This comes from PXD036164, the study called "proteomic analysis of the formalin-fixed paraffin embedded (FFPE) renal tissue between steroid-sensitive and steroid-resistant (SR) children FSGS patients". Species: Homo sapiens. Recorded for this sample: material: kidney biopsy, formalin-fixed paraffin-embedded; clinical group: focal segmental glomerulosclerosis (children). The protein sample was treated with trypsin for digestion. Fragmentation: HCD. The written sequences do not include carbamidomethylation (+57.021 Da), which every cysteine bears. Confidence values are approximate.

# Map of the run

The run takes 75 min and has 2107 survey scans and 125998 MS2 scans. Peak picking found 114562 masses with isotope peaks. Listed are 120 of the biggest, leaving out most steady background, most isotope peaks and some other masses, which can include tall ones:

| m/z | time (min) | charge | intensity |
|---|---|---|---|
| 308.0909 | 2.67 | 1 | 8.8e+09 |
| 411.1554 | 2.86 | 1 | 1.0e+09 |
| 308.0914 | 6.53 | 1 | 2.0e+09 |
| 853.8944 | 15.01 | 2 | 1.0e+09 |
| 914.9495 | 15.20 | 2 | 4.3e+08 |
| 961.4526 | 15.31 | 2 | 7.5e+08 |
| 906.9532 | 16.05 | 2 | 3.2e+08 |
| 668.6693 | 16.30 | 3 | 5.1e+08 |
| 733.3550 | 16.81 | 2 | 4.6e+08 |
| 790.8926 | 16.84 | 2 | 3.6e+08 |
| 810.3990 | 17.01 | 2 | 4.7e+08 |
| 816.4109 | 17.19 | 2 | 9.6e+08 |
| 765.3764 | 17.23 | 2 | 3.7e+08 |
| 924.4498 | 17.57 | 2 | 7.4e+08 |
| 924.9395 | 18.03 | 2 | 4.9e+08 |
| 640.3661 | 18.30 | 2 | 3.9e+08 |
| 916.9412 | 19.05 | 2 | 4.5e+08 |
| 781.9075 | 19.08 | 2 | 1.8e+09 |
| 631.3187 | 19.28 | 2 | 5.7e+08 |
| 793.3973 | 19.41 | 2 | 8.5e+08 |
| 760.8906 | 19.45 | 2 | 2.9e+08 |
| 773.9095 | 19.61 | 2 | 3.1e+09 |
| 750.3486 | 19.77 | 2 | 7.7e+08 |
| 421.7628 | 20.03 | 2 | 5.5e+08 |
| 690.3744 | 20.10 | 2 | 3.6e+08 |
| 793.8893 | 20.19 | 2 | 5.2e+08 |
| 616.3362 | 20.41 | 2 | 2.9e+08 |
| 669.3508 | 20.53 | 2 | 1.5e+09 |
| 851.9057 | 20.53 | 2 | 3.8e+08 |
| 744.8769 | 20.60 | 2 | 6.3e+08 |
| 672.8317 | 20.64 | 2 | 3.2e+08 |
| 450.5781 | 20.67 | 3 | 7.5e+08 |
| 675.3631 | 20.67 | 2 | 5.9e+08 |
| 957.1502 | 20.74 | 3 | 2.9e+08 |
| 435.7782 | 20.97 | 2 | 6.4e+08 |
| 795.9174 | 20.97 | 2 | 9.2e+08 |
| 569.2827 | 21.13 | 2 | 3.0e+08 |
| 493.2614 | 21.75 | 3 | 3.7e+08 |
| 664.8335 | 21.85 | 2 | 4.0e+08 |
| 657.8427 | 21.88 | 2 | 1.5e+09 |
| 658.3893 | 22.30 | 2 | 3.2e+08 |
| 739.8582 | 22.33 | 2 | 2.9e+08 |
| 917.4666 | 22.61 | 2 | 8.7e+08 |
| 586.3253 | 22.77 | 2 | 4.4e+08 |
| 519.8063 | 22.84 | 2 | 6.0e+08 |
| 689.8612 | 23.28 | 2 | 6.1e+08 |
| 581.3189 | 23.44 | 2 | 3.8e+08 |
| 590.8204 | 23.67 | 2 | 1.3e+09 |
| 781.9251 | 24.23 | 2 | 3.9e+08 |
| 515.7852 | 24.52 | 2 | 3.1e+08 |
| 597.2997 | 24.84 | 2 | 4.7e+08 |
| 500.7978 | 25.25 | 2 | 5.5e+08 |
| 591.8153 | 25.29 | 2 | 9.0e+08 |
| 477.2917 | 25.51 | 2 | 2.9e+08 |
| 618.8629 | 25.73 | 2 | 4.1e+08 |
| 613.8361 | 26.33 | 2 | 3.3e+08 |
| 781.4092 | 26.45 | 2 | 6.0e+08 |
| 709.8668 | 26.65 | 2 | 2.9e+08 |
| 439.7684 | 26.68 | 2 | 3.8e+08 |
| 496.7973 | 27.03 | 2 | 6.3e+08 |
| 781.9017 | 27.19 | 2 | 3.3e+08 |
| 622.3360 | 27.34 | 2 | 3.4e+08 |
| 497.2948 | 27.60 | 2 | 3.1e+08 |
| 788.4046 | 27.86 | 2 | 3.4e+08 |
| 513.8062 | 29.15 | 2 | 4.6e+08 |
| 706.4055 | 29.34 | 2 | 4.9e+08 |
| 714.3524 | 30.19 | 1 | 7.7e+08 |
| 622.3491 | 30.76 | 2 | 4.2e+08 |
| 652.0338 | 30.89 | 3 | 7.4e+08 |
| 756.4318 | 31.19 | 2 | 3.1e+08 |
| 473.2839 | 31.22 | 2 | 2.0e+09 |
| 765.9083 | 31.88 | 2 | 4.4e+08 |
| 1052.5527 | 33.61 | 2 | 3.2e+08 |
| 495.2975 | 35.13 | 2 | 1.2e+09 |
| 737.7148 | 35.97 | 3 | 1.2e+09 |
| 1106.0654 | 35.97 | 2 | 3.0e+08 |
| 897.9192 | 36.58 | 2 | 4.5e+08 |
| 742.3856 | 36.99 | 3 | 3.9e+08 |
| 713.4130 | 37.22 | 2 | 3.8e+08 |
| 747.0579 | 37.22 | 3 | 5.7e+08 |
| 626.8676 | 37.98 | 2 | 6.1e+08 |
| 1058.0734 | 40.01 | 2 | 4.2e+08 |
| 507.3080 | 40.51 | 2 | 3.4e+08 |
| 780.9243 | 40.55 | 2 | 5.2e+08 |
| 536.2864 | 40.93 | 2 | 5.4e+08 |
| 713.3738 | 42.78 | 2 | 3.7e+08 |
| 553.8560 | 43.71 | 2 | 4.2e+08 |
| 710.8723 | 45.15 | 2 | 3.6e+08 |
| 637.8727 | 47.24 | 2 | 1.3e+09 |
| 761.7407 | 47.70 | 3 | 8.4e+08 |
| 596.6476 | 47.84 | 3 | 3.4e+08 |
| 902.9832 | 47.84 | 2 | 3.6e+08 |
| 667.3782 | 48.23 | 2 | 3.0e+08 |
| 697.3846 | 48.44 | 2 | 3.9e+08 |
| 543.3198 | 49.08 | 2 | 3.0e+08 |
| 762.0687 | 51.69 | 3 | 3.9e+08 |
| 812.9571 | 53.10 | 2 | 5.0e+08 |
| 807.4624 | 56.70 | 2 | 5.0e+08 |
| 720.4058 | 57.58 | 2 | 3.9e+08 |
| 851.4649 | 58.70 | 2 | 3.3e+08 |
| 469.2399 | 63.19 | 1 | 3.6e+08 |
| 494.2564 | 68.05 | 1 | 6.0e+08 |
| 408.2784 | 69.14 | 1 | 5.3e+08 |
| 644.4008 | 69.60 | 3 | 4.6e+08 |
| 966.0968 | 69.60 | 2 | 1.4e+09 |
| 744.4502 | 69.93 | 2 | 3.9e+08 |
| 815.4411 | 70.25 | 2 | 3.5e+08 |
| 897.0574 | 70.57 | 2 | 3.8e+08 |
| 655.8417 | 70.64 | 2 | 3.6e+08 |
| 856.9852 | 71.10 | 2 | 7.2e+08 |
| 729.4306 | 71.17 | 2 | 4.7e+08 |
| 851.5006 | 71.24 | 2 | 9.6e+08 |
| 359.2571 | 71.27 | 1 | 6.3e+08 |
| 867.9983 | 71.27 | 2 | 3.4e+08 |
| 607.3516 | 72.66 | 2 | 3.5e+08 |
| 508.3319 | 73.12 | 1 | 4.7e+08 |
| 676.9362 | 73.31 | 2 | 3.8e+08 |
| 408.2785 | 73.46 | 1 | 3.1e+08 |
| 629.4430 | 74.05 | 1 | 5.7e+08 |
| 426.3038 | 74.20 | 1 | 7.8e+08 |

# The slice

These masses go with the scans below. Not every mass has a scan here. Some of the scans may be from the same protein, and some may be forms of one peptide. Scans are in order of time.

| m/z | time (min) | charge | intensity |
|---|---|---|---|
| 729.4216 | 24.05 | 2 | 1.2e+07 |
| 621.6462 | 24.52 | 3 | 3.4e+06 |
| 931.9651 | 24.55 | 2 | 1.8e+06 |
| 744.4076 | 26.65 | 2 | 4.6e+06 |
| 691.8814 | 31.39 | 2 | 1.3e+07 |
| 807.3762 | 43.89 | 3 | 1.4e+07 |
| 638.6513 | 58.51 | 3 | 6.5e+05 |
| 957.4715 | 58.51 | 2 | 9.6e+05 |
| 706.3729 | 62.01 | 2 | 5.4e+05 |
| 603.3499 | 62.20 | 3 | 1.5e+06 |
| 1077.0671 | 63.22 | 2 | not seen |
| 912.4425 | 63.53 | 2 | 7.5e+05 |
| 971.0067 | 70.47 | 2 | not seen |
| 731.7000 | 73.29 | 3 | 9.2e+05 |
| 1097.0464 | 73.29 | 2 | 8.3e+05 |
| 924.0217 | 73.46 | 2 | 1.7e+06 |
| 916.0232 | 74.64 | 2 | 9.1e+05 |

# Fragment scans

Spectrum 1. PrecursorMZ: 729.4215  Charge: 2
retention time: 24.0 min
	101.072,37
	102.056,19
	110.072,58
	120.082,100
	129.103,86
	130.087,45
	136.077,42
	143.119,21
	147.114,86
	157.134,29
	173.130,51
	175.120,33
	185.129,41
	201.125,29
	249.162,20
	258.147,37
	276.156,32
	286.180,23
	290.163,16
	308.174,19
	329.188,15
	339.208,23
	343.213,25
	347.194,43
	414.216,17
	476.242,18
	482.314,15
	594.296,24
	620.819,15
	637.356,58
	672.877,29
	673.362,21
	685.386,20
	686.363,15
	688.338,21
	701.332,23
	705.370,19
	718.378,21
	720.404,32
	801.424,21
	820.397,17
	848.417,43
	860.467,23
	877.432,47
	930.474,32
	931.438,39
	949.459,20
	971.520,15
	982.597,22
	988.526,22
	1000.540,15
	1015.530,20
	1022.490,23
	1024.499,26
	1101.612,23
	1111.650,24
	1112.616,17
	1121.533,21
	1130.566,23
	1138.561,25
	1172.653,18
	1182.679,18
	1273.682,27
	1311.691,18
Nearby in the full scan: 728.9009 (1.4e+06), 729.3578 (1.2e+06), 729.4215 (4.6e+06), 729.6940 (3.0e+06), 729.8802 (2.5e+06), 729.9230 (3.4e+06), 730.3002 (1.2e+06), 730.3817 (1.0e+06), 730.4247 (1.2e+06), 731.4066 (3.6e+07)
Best candidate: LATALQK[Methyl]LEEAEK
Estimated confidence: likely, 80%
Next best: LATALQKLE[Methyl]EAEK (unlikely, 5%)
Positional isomers that this scan does not fully resolve.
Peak labels (best match):
- 147.11: y1
- 276.16: y2
- 347.19: y3
- 476.24: y4
- 860.47: y7
- 988.53: y8
- 1101.61: y9
- 1172.65: y10
- 1273.68: y11
- 637.36: y11++
- 672.88: y12++
- 185.13: b2
- 286.18: b3
- 982.60: b9
- 1111.65: b10
- 1182.68: b11
- 129.10: y1-H2O
- 130.09: y1-NH3
- 258.15: y2-H2O
- 329.19: y3-H2O
- 701.33: y6-NH3
- 971.52: y8-NH3
- 339.21: b4-H2O
- 157.13: a2
- 720.40: parent-H2O++
- 101.07: immonium Q
- 102.06: immonium E

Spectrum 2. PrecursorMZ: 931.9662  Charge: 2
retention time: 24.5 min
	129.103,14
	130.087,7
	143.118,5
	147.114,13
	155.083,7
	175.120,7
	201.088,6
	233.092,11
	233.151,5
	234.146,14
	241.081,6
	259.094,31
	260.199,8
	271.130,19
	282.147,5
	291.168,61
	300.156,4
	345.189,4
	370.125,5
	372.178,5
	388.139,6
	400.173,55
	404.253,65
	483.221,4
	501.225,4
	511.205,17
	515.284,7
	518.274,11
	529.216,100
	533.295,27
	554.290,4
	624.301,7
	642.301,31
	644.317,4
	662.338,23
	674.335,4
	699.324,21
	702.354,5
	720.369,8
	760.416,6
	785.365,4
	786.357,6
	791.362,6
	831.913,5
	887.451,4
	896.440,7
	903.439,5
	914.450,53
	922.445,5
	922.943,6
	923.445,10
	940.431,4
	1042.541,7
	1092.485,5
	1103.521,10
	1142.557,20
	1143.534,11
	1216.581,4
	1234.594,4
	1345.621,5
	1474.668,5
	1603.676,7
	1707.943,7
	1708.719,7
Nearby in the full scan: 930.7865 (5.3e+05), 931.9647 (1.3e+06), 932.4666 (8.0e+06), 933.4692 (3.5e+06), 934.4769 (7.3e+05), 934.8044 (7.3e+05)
Best candidate: AEVSELK[Methyl]CGDLEEELK
Estimated confidence: probable, 90%
Peak labels:
- 147.11: y1
- 260.20: y2
- 518.27: y4
- 760.42: y6
- 1092.49: y9
- 1234.59: y10
- 674.34: y11++
- 831.91: y14++
- 896.44: y15++
- 201.09: b2
- 300.16: b3
- 1103.52: b10
- 1216.58: b11
- 1345.62: b12
- 1474.67: b13
- 129.10: y1-H2O
- 130.09: y1-NH3
- 914.45: y8-H2O
- 282.15: b3-H2O
- 922.94: parent-H2O++
- 923.45: parent-NH3++
- 372.18: internal LEE

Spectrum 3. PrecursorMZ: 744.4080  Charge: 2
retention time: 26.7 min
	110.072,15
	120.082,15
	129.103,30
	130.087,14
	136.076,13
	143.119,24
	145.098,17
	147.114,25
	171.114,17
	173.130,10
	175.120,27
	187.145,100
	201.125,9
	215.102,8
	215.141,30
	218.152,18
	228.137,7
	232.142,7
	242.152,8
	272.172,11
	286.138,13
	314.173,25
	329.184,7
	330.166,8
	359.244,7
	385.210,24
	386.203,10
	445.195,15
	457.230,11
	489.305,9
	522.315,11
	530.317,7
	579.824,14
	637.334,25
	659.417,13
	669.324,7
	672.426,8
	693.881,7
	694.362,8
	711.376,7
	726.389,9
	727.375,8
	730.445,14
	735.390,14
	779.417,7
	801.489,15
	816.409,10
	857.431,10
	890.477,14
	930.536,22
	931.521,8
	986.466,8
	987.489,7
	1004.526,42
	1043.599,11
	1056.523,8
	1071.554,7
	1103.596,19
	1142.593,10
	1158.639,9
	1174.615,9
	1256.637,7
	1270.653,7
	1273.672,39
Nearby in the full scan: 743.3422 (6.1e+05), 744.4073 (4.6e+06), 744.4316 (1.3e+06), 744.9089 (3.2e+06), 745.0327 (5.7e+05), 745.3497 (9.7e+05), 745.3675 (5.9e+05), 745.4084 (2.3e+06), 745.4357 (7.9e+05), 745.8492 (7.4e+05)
Best candidate: TIDDLEEK[Methyl]LAQAK
Estimated confidence: likely, 65%
Next best: TIDDLEE[Methyl]KLAQAK (unlikely, 25%)
Positional isomers that this scan does not fully resolve.
Peak labels (best match):
- 147.11: y1
- 218.15: y2
- 801.49: y7
- 930.54: y8
- 1043.60: y9
- 522.32: y9++
- 1158.64: y10
- 579.82: y10++
- 1273.67: y11
- 637.33: y11++
- 693.88: y12++
- 215.14: b2
- 330.17: b3
- 445.20: b4
- 1071.55: b9
- 1142.59: b10
- 1270.65: b11
- 129.10: y1-H2O
- 130.09: y1-NH3
- 201.13: y2-NH3
- 329.18: y3-NH3
- 1256.64: y11-NH3
- 669.32: b6-H2O
- 187.15: a2
- 735.39: parent-H2O++
- 457.23: internal IDDL

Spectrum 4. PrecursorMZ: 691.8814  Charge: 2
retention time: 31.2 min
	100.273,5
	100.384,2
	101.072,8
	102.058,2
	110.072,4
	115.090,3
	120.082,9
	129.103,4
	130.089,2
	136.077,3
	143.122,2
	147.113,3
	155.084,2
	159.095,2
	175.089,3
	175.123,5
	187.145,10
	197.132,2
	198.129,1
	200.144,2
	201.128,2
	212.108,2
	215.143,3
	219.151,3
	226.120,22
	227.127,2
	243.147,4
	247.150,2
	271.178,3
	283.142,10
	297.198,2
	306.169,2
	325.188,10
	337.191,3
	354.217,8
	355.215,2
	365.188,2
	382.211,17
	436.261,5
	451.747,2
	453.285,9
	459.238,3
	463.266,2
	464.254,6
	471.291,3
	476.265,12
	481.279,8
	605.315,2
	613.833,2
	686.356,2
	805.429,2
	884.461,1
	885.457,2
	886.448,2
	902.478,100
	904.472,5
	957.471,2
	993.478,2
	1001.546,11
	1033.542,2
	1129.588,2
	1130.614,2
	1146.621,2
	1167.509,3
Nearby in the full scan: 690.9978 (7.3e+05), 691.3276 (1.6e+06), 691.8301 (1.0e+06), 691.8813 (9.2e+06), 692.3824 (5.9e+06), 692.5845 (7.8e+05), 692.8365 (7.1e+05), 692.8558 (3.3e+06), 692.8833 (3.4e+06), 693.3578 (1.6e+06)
Best candidate: VGPQVPLSEPGFR
Estimated confidence: confident, 99%
Peak labels:
- 175.12: y1
- 476.27: y4
- 605.32: y5
- 805.43: y7
- 902.48: y8
- 451.75: y8++
- 1001.55: y9
- 613.83: y11++
- 382.21: b4
- 481.28: b5
- 459.24: y4-NH3
- 884.46: y8-H2O
- 885.46: y8-NH3
- 365.19: b4-NH3
- 463.27: b5-H2O
- 464.25: b5-NH3
- 129.10: a2
- 354.22: a4
- 453.29: a5
- 155.08: internal GP
- 226.12: internal PQ
- 283.14: internal GPQ
- 325.19: internal PQV
- 101.07: immonium Q
- 120.08: immonium F

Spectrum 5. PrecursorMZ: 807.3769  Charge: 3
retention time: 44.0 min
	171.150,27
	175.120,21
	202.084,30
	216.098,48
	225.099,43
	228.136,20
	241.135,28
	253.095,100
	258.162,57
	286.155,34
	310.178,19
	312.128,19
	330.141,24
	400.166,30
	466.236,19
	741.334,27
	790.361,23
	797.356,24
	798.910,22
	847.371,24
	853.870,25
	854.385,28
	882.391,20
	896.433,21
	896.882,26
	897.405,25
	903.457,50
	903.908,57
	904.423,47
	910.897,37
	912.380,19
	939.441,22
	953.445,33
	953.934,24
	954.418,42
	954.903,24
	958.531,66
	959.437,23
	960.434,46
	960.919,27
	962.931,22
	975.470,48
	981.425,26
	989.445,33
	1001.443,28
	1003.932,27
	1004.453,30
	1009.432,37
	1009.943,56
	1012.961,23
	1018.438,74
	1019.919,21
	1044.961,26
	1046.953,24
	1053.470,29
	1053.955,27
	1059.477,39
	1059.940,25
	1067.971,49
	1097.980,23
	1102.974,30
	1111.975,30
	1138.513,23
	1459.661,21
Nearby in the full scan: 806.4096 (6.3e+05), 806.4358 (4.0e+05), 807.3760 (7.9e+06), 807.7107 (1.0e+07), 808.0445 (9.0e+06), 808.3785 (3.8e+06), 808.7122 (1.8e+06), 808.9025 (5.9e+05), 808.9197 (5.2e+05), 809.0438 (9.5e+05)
Best candidate: not identified

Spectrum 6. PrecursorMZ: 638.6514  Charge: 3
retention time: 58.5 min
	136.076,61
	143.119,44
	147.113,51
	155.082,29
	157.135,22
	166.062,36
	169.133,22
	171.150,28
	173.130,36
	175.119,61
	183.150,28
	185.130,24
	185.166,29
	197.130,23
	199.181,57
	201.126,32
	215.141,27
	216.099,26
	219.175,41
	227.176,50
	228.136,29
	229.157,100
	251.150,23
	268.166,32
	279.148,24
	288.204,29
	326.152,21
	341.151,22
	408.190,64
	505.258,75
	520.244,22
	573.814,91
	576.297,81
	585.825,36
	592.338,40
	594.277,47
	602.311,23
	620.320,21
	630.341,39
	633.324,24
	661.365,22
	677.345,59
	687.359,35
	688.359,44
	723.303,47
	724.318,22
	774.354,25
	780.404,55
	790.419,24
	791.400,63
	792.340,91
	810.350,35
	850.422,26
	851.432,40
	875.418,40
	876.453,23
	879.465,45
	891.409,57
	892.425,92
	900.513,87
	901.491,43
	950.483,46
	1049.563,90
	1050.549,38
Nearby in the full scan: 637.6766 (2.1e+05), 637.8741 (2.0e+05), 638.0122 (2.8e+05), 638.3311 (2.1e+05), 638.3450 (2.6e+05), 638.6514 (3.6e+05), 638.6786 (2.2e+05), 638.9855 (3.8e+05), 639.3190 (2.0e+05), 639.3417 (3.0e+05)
Best candidate: [Formyl]-HIEWESVLTNTAGCLR
Estimated confidence: probable, 90%
Peak labels:
- 175.12: y1
- 288.20: y2
- 505.26: y4
- 576.30: y5
- 677.35: y6
- 791.40: y7
- 892.43: y8
- 166.06: b1
- 279.15: b2
- 408.19: b3
- 594.28: b4
- 723.30: b5
- 810.35: b6
- 774.35: y7-NH3
- 875.42: y8-NH3
- 792.34: b6-H2O
- 891.41: b7-H2O
- 251.15: a2

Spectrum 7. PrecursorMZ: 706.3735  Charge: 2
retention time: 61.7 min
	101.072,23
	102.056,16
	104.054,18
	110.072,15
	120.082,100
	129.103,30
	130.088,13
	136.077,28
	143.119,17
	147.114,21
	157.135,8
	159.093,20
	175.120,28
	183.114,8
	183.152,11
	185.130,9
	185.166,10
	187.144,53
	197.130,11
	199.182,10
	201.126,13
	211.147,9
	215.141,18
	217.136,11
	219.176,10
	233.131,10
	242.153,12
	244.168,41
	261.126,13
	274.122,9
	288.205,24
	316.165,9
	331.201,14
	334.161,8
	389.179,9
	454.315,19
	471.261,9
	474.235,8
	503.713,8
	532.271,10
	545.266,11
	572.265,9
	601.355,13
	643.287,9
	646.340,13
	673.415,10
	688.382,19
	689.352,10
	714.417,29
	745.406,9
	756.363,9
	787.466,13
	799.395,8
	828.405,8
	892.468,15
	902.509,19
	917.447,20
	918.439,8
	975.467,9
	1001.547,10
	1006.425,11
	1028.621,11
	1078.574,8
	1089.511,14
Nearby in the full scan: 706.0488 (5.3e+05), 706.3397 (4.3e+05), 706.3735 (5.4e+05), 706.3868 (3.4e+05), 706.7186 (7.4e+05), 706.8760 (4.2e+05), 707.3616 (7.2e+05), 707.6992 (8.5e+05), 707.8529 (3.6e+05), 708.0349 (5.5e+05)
Best candidate: VSFWFVVTDPSK
Estimated confidence: confident, 99%
Peak labels:
- 147.11: y1
- 331.20: y3
- 646.34: y6
- 745.41: y7
- 892.47: y8
- 1078.57: y9
- 129.10: y1-H2O
- 130.09: y1-NH3
- 316.17: b3-H2O
- 120.08: immonium F
- 159.09: immonium W

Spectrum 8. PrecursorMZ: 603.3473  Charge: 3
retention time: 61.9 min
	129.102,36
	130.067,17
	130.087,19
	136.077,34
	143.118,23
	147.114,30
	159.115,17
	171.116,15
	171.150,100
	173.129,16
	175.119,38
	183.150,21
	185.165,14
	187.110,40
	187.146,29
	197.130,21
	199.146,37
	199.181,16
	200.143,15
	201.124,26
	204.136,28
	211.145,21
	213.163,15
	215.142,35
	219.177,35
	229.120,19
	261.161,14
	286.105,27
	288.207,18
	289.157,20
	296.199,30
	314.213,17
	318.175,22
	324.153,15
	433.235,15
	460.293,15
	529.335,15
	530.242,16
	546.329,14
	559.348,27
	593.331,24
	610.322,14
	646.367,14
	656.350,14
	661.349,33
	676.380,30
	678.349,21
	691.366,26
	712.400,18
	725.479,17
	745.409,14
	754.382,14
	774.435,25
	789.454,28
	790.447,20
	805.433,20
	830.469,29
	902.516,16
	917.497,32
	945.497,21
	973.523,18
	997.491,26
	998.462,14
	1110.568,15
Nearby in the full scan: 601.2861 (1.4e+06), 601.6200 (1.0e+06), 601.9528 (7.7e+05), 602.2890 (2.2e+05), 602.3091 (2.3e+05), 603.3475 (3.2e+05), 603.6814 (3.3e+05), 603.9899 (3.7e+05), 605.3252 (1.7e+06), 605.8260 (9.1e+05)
Best candidate: unidentified

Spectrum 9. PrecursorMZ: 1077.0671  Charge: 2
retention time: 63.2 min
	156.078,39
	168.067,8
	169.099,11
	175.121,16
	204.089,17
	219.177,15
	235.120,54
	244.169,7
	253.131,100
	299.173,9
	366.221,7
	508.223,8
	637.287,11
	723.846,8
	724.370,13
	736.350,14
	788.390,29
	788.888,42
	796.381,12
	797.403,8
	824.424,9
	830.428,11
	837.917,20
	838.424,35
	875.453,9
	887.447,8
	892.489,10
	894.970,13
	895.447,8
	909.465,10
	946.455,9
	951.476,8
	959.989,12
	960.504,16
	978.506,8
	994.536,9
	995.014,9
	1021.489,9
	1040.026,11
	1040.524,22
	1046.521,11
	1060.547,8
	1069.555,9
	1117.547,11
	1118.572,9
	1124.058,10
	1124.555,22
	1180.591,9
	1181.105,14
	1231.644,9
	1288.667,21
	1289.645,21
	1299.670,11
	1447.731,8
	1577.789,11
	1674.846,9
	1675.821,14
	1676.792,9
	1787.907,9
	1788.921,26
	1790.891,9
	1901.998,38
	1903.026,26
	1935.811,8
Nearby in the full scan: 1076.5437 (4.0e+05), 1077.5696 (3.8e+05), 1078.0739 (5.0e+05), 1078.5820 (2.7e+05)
Best candidate: MEIVDHALHALTDEVIIPH
Estimated confidence: confident, 99%
Peak labels:
- 156.08: y1
- 253.13: y2
- 366.22: y3
- 796.38: b7
- 909.47: b8
- 1046.52: b9
- 1117.55: b10
- 723.85: b13++
- 788.39: b14++
- 1674.85: b15
- 837.92: b15++
- 1787.91: b16
- 235.12: y2-H2O
- 788.89: b14++ M+1
- 838.42: b15++ M+1

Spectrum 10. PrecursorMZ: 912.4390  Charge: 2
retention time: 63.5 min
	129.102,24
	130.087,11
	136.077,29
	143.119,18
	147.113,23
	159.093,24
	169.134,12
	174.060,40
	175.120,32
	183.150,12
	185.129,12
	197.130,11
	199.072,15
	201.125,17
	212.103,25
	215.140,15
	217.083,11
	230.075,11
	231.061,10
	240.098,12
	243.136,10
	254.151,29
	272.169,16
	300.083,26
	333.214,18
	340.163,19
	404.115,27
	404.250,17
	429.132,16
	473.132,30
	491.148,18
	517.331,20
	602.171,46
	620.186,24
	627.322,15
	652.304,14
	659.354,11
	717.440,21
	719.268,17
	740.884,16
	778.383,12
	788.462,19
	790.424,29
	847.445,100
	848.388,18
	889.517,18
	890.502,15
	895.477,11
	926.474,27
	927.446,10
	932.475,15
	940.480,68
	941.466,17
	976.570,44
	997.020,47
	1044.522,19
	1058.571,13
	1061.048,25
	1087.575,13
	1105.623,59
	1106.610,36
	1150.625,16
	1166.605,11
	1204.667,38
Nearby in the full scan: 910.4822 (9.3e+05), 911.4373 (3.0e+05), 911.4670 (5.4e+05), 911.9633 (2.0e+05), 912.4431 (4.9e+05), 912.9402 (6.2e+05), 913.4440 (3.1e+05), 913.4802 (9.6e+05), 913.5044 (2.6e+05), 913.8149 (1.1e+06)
Best candidate: [Acetyl]-MDDSEVESTASILASVK
Estimated confidence: confident, 99%
Peak labels:
- 147.11: y1
- 333.21: y3
- 404.25: y4
- 517.33: y5
- 717.44: y7
- 976.57: y10
- 1105.62: y11
- 1204.67: y12
- 174.06: b1
- 404.12: b3
- 491.15: b4
- 620.19: b5
- 719.27: b6
- 129.10: y1-H2O
- 130.09: y1-NH3
- 473.13: b4-H2O
- 602.17: b5-H2O

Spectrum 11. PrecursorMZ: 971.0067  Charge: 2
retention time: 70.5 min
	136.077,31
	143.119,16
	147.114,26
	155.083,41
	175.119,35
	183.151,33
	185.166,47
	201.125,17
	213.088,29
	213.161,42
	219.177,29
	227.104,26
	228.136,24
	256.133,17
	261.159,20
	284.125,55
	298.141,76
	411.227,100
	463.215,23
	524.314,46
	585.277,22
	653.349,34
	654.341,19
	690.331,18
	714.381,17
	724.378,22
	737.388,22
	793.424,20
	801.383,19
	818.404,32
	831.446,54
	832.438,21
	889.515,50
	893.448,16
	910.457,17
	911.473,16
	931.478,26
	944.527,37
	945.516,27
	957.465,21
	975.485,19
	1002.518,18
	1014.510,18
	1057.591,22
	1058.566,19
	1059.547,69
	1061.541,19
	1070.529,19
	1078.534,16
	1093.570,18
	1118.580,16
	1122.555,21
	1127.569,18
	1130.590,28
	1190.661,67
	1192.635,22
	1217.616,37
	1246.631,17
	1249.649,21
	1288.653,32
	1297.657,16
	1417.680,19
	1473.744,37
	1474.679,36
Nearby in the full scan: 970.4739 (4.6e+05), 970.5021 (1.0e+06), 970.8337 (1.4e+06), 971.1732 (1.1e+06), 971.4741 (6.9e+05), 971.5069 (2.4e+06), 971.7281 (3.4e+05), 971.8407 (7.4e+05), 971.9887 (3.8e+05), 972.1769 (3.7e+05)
Best candidate: [Formyl]-TPAILEASAGAIQNLCAGR
Estimated confidence: probable, 90%
Peak labels:
- 175.12: y1
- 463.22: y4
- 690.33: y6
- 818.40: y7
- 931.48: y8
- 1002.52: y9
- 1059.55: y10
- 1130.59: y11
- 1217.62: y12
- 1288.65: y13
- 1417.68: y14
- 227.10: b2
- 298.14: b3
- 411.23: b4
- 524.31: b5
- 653.35: b6
- 724.38: b7
- 801.38: y7-NH3
- 793.42: b8-H2O

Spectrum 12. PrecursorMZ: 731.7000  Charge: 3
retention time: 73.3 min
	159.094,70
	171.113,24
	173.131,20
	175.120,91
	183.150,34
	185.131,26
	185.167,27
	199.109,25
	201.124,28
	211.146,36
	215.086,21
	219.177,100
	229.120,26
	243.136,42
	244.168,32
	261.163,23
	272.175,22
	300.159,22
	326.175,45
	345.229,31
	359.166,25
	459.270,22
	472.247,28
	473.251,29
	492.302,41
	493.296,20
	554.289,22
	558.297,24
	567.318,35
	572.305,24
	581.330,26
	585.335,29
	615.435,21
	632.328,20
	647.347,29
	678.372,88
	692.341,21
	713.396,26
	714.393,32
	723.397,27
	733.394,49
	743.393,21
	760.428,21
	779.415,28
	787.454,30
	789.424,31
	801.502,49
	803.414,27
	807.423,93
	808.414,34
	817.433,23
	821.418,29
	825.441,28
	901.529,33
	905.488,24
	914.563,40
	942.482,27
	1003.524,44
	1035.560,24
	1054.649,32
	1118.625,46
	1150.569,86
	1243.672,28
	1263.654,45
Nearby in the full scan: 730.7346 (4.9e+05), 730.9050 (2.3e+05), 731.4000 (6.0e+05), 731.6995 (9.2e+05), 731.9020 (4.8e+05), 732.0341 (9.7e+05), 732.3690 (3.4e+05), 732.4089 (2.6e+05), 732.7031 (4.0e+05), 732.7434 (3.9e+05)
Best candidate: ETQILNCALDDIEWFVAR
Estimated confidence: confident, 98%
Peak labels:
- 175.12: y1
- 345.23: y3
- 492.30: y4
- 678.37: y5
- 807.42: y6
- 1150.57: y9
- 1263.65: y10
- 632.33: y10++
- 359.17: b3
- 472.25: b4
- 585.34: b5
- 789.42: y6-H2O
- 567.32: b5-H2O
- 300.16: internal ALD
- 159.09: immonium W

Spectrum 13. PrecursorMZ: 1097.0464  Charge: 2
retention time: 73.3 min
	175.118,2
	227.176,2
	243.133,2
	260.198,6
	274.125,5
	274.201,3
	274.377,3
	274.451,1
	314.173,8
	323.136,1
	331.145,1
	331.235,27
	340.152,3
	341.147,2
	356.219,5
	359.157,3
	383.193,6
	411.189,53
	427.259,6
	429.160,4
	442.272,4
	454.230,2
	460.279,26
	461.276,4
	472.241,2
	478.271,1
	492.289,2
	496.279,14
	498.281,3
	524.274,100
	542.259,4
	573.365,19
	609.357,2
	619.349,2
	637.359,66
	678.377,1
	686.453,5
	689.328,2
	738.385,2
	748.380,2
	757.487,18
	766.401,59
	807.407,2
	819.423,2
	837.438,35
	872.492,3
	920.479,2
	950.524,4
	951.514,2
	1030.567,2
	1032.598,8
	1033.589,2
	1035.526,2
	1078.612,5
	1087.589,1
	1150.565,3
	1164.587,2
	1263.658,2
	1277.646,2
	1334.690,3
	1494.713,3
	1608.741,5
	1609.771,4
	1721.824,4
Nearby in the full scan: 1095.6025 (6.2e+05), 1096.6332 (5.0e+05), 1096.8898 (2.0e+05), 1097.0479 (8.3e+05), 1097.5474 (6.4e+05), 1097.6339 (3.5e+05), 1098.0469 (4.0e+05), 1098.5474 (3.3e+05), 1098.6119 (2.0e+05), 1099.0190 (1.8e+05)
Same neutral mass as scan 12, in a different charge state and at about the same time. Shared peaks include scan 12's b3, b4, y1, y5, y6, y9 and y10.
Best candidate: ETQILNCALDDIEWFVAR
Estimated confidence: probable, 90%
Peak labels:
- 175.12: y1
- 492.29: y4
- 678.38: y5
- 807.41: y6
- 1035.53: y8
- 1150.57: y9
- 1263.66: y10
- 1334.69: y11
- 1494.71: y12
- 1608.74: y13
- 1721.82: y14
- 359.16: b3
- 472.24: b4
- 341.15: b3-H2O
- 454.23: b4-H2O

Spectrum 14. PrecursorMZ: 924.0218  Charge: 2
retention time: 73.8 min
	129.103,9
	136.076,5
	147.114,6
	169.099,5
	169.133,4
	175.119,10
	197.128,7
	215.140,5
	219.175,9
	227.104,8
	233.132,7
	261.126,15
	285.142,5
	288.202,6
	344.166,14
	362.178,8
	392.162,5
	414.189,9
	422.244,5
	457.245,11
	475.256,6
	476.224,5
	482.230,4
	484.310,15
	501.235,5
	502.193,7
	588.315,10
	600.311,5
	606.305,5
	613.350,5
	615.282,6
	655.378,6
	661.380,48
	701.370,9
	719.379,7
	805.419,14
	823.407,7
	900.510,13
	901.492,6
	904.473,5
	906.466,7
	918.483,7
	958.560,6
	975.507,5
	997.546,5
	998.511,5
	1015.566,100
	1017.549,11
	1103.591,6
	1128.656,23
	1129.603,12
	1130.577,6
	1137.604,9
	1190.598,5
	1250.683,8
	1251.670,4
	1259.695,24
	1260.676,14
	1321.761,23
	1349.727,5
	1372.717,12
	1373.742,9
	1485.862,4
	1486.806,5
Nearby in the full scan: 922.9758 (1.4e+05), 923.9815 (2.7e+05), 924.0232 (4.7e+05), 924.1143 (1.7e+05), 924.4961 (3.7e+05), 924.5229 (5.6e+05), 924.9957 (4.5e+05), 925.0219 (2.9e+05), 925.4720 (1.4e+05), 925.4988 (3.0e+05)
Best candidate: M[Oxidation]LTLLMLPPTFGDLLR
Estimated confidence: confident, 99%
Peak labels:
- 175.12: y1
- 288.20: y2
- 1015.57: y9
- 1128.66: y10
- 1259.70: y11
- 1485.86: y13
- 261.13: b2
- 362.18: b3
- 475.26: b4
- 719.38: b6
- 900.51: y8-H2O
- 901.49: y8-NH3
- 997.55: y9-H2O
- 998.51: y9-NH3
- 197.13: b2-CH4SO
- 344.17: b3-H2O
- 457.25: b4-H2O
- 701.37: b6-H2O
- 233.13: a2
- 215.14: internal LT
- 615.28: internal PPTFGD

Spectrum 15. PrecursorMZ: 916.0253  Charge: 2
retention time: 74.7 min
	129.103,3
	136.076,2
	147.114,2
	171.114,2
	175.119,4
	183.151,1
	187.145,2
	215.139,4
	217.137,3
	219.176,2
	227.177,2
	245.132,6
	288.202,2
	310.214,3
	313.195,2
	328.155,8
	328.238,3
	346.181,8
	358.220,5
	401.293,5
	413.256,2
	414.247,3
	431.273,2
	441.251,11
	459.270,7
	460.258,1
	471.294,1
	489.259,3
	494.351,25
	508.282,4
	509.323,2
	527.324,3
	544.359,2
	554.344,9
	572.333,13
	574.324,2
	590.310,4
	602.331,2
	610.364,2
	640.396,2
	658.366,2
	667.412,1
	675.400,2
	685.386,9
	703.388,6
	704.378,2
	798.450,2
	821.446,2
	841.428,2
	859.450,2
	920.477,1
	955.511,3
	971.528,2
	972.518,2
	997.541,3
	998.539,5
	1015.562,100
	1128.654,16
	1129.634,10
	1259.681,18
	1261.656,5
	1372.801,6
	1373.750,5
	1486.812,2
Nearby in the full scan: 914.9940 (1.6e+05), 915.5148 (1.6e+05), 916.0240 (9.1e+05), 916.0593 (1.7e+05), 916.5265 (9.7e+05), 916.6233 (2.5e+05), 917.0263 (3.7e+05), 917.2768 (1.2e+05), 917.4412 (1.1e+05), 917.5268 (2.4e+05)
Against scan 14, the neutral mass is about 15.99 Da lighter. The peaks in common include scan 14's y1, y2, y9, y10 and y11. Moved by the same mass: that scan's b2 to 245.13, b3 to 346.18, b4 to 459.27, b6 to 703.39.
Best candidate: MLTLLMLPPTFGDLLR
Estimated confidence: confident, 99%
Peak labels:
- 175.12: y1
- 288.20: y2
- 401.29: y3
- 821.45: y7
- 1015.56: y9
- 508.28: y9++
- 1128.65: y10
- 1259.68: y11
- 245.13: b2
- 346.18: b3
- 459.27: b4
- 703.39: b6
- 997.54: y9-H2O
- 998.54: y9-NH3
- 441.25: b4-H2O
- 554.34: b5-H2O
- 685.39: b6-H2O
- 798.45: b7-H2O
- 217.14: a2
- 187.15: internal LT-CO
- 215.14: internal LT
- 227.18: internal LL

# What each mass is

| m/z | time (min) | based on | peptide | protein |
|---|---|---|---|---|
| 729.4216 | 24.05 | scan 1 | LATALQK[Methyl]LEEAEK (site uncertain) | TPM4 (or a close relative) |
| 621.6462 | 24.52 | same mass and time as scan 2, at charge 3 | AEVSELK[Methyl]CGDLEEELK | TPM4 |
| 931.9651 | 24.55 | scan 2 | AEVSELK[Methyl]CGDLEEELK | TPM4 |
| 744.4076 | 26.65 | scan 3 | TIDDLEEK[Methyl]LAQAK (site uncertain) | TPM4 |
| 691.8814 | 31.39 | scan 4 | VGPQVPLSEPGFR | EPS8L2 |
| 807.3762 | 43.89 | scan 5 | unknown | - |
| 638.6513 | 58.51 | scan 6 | [Formyl]-HIEWESVLTNTAGCLR | CTNND1 |
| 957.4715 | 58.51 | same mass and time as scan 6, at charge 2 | [Formyl]-HIEWESVLTNTAGCLR | CTNND1 |
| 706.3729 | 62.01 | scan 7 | VSFWFVVTDPSK | CLTRN |
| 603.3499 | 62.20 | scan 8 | unknown | - |
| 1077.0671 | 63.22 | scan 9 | MEIVDHALHALTDEVIIPH | CTNND1 |
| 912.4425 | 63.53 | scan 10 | [Acetyl]-MDDSEVESTASILASVK | CTNND1 |
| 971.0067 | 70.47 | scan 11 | [Formyl]-TPAILEASAGAIQNLCAGR | CTNND1 |
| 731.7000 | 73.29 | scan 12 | ETQILNCALDDIEWFVAR | EPS8L2 |
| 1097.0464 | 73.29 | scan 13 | ETQILNCALDDIEWFVAR | EPS8L2 |
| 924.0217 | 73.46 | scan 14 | M[Oxidation]LTLLMLPPTFGDLLR | CES2 |
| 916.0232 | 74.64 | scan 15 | MLTLLMLPPTFGDLLR | CES2 |

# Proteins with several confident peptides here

- Scans 1, 2 and 3: 3 peptides of Tropomyosin alpha-4 chain (TPM4, P67936). These scans cover residues 70-82, 147-162 and 216-228 of its 248 residues. 1 of the peptides could also come from a close relative.
- Scans 4, 12 and 13: 2 peptides of Epidermal growth factor receptor kinase substrate 8-like protein 2 (EPS8L2, Q9H6S3). These scans cover residues 224-236 and 255-272 of its 715 residues.
- Scans 6, 9, 10 and 11: 4 peptides of Catenin delta-1 (CTNND1, O60716). These scans cover residues 1-17, 487-505, 520-535 and 677-695 of its 968 residues.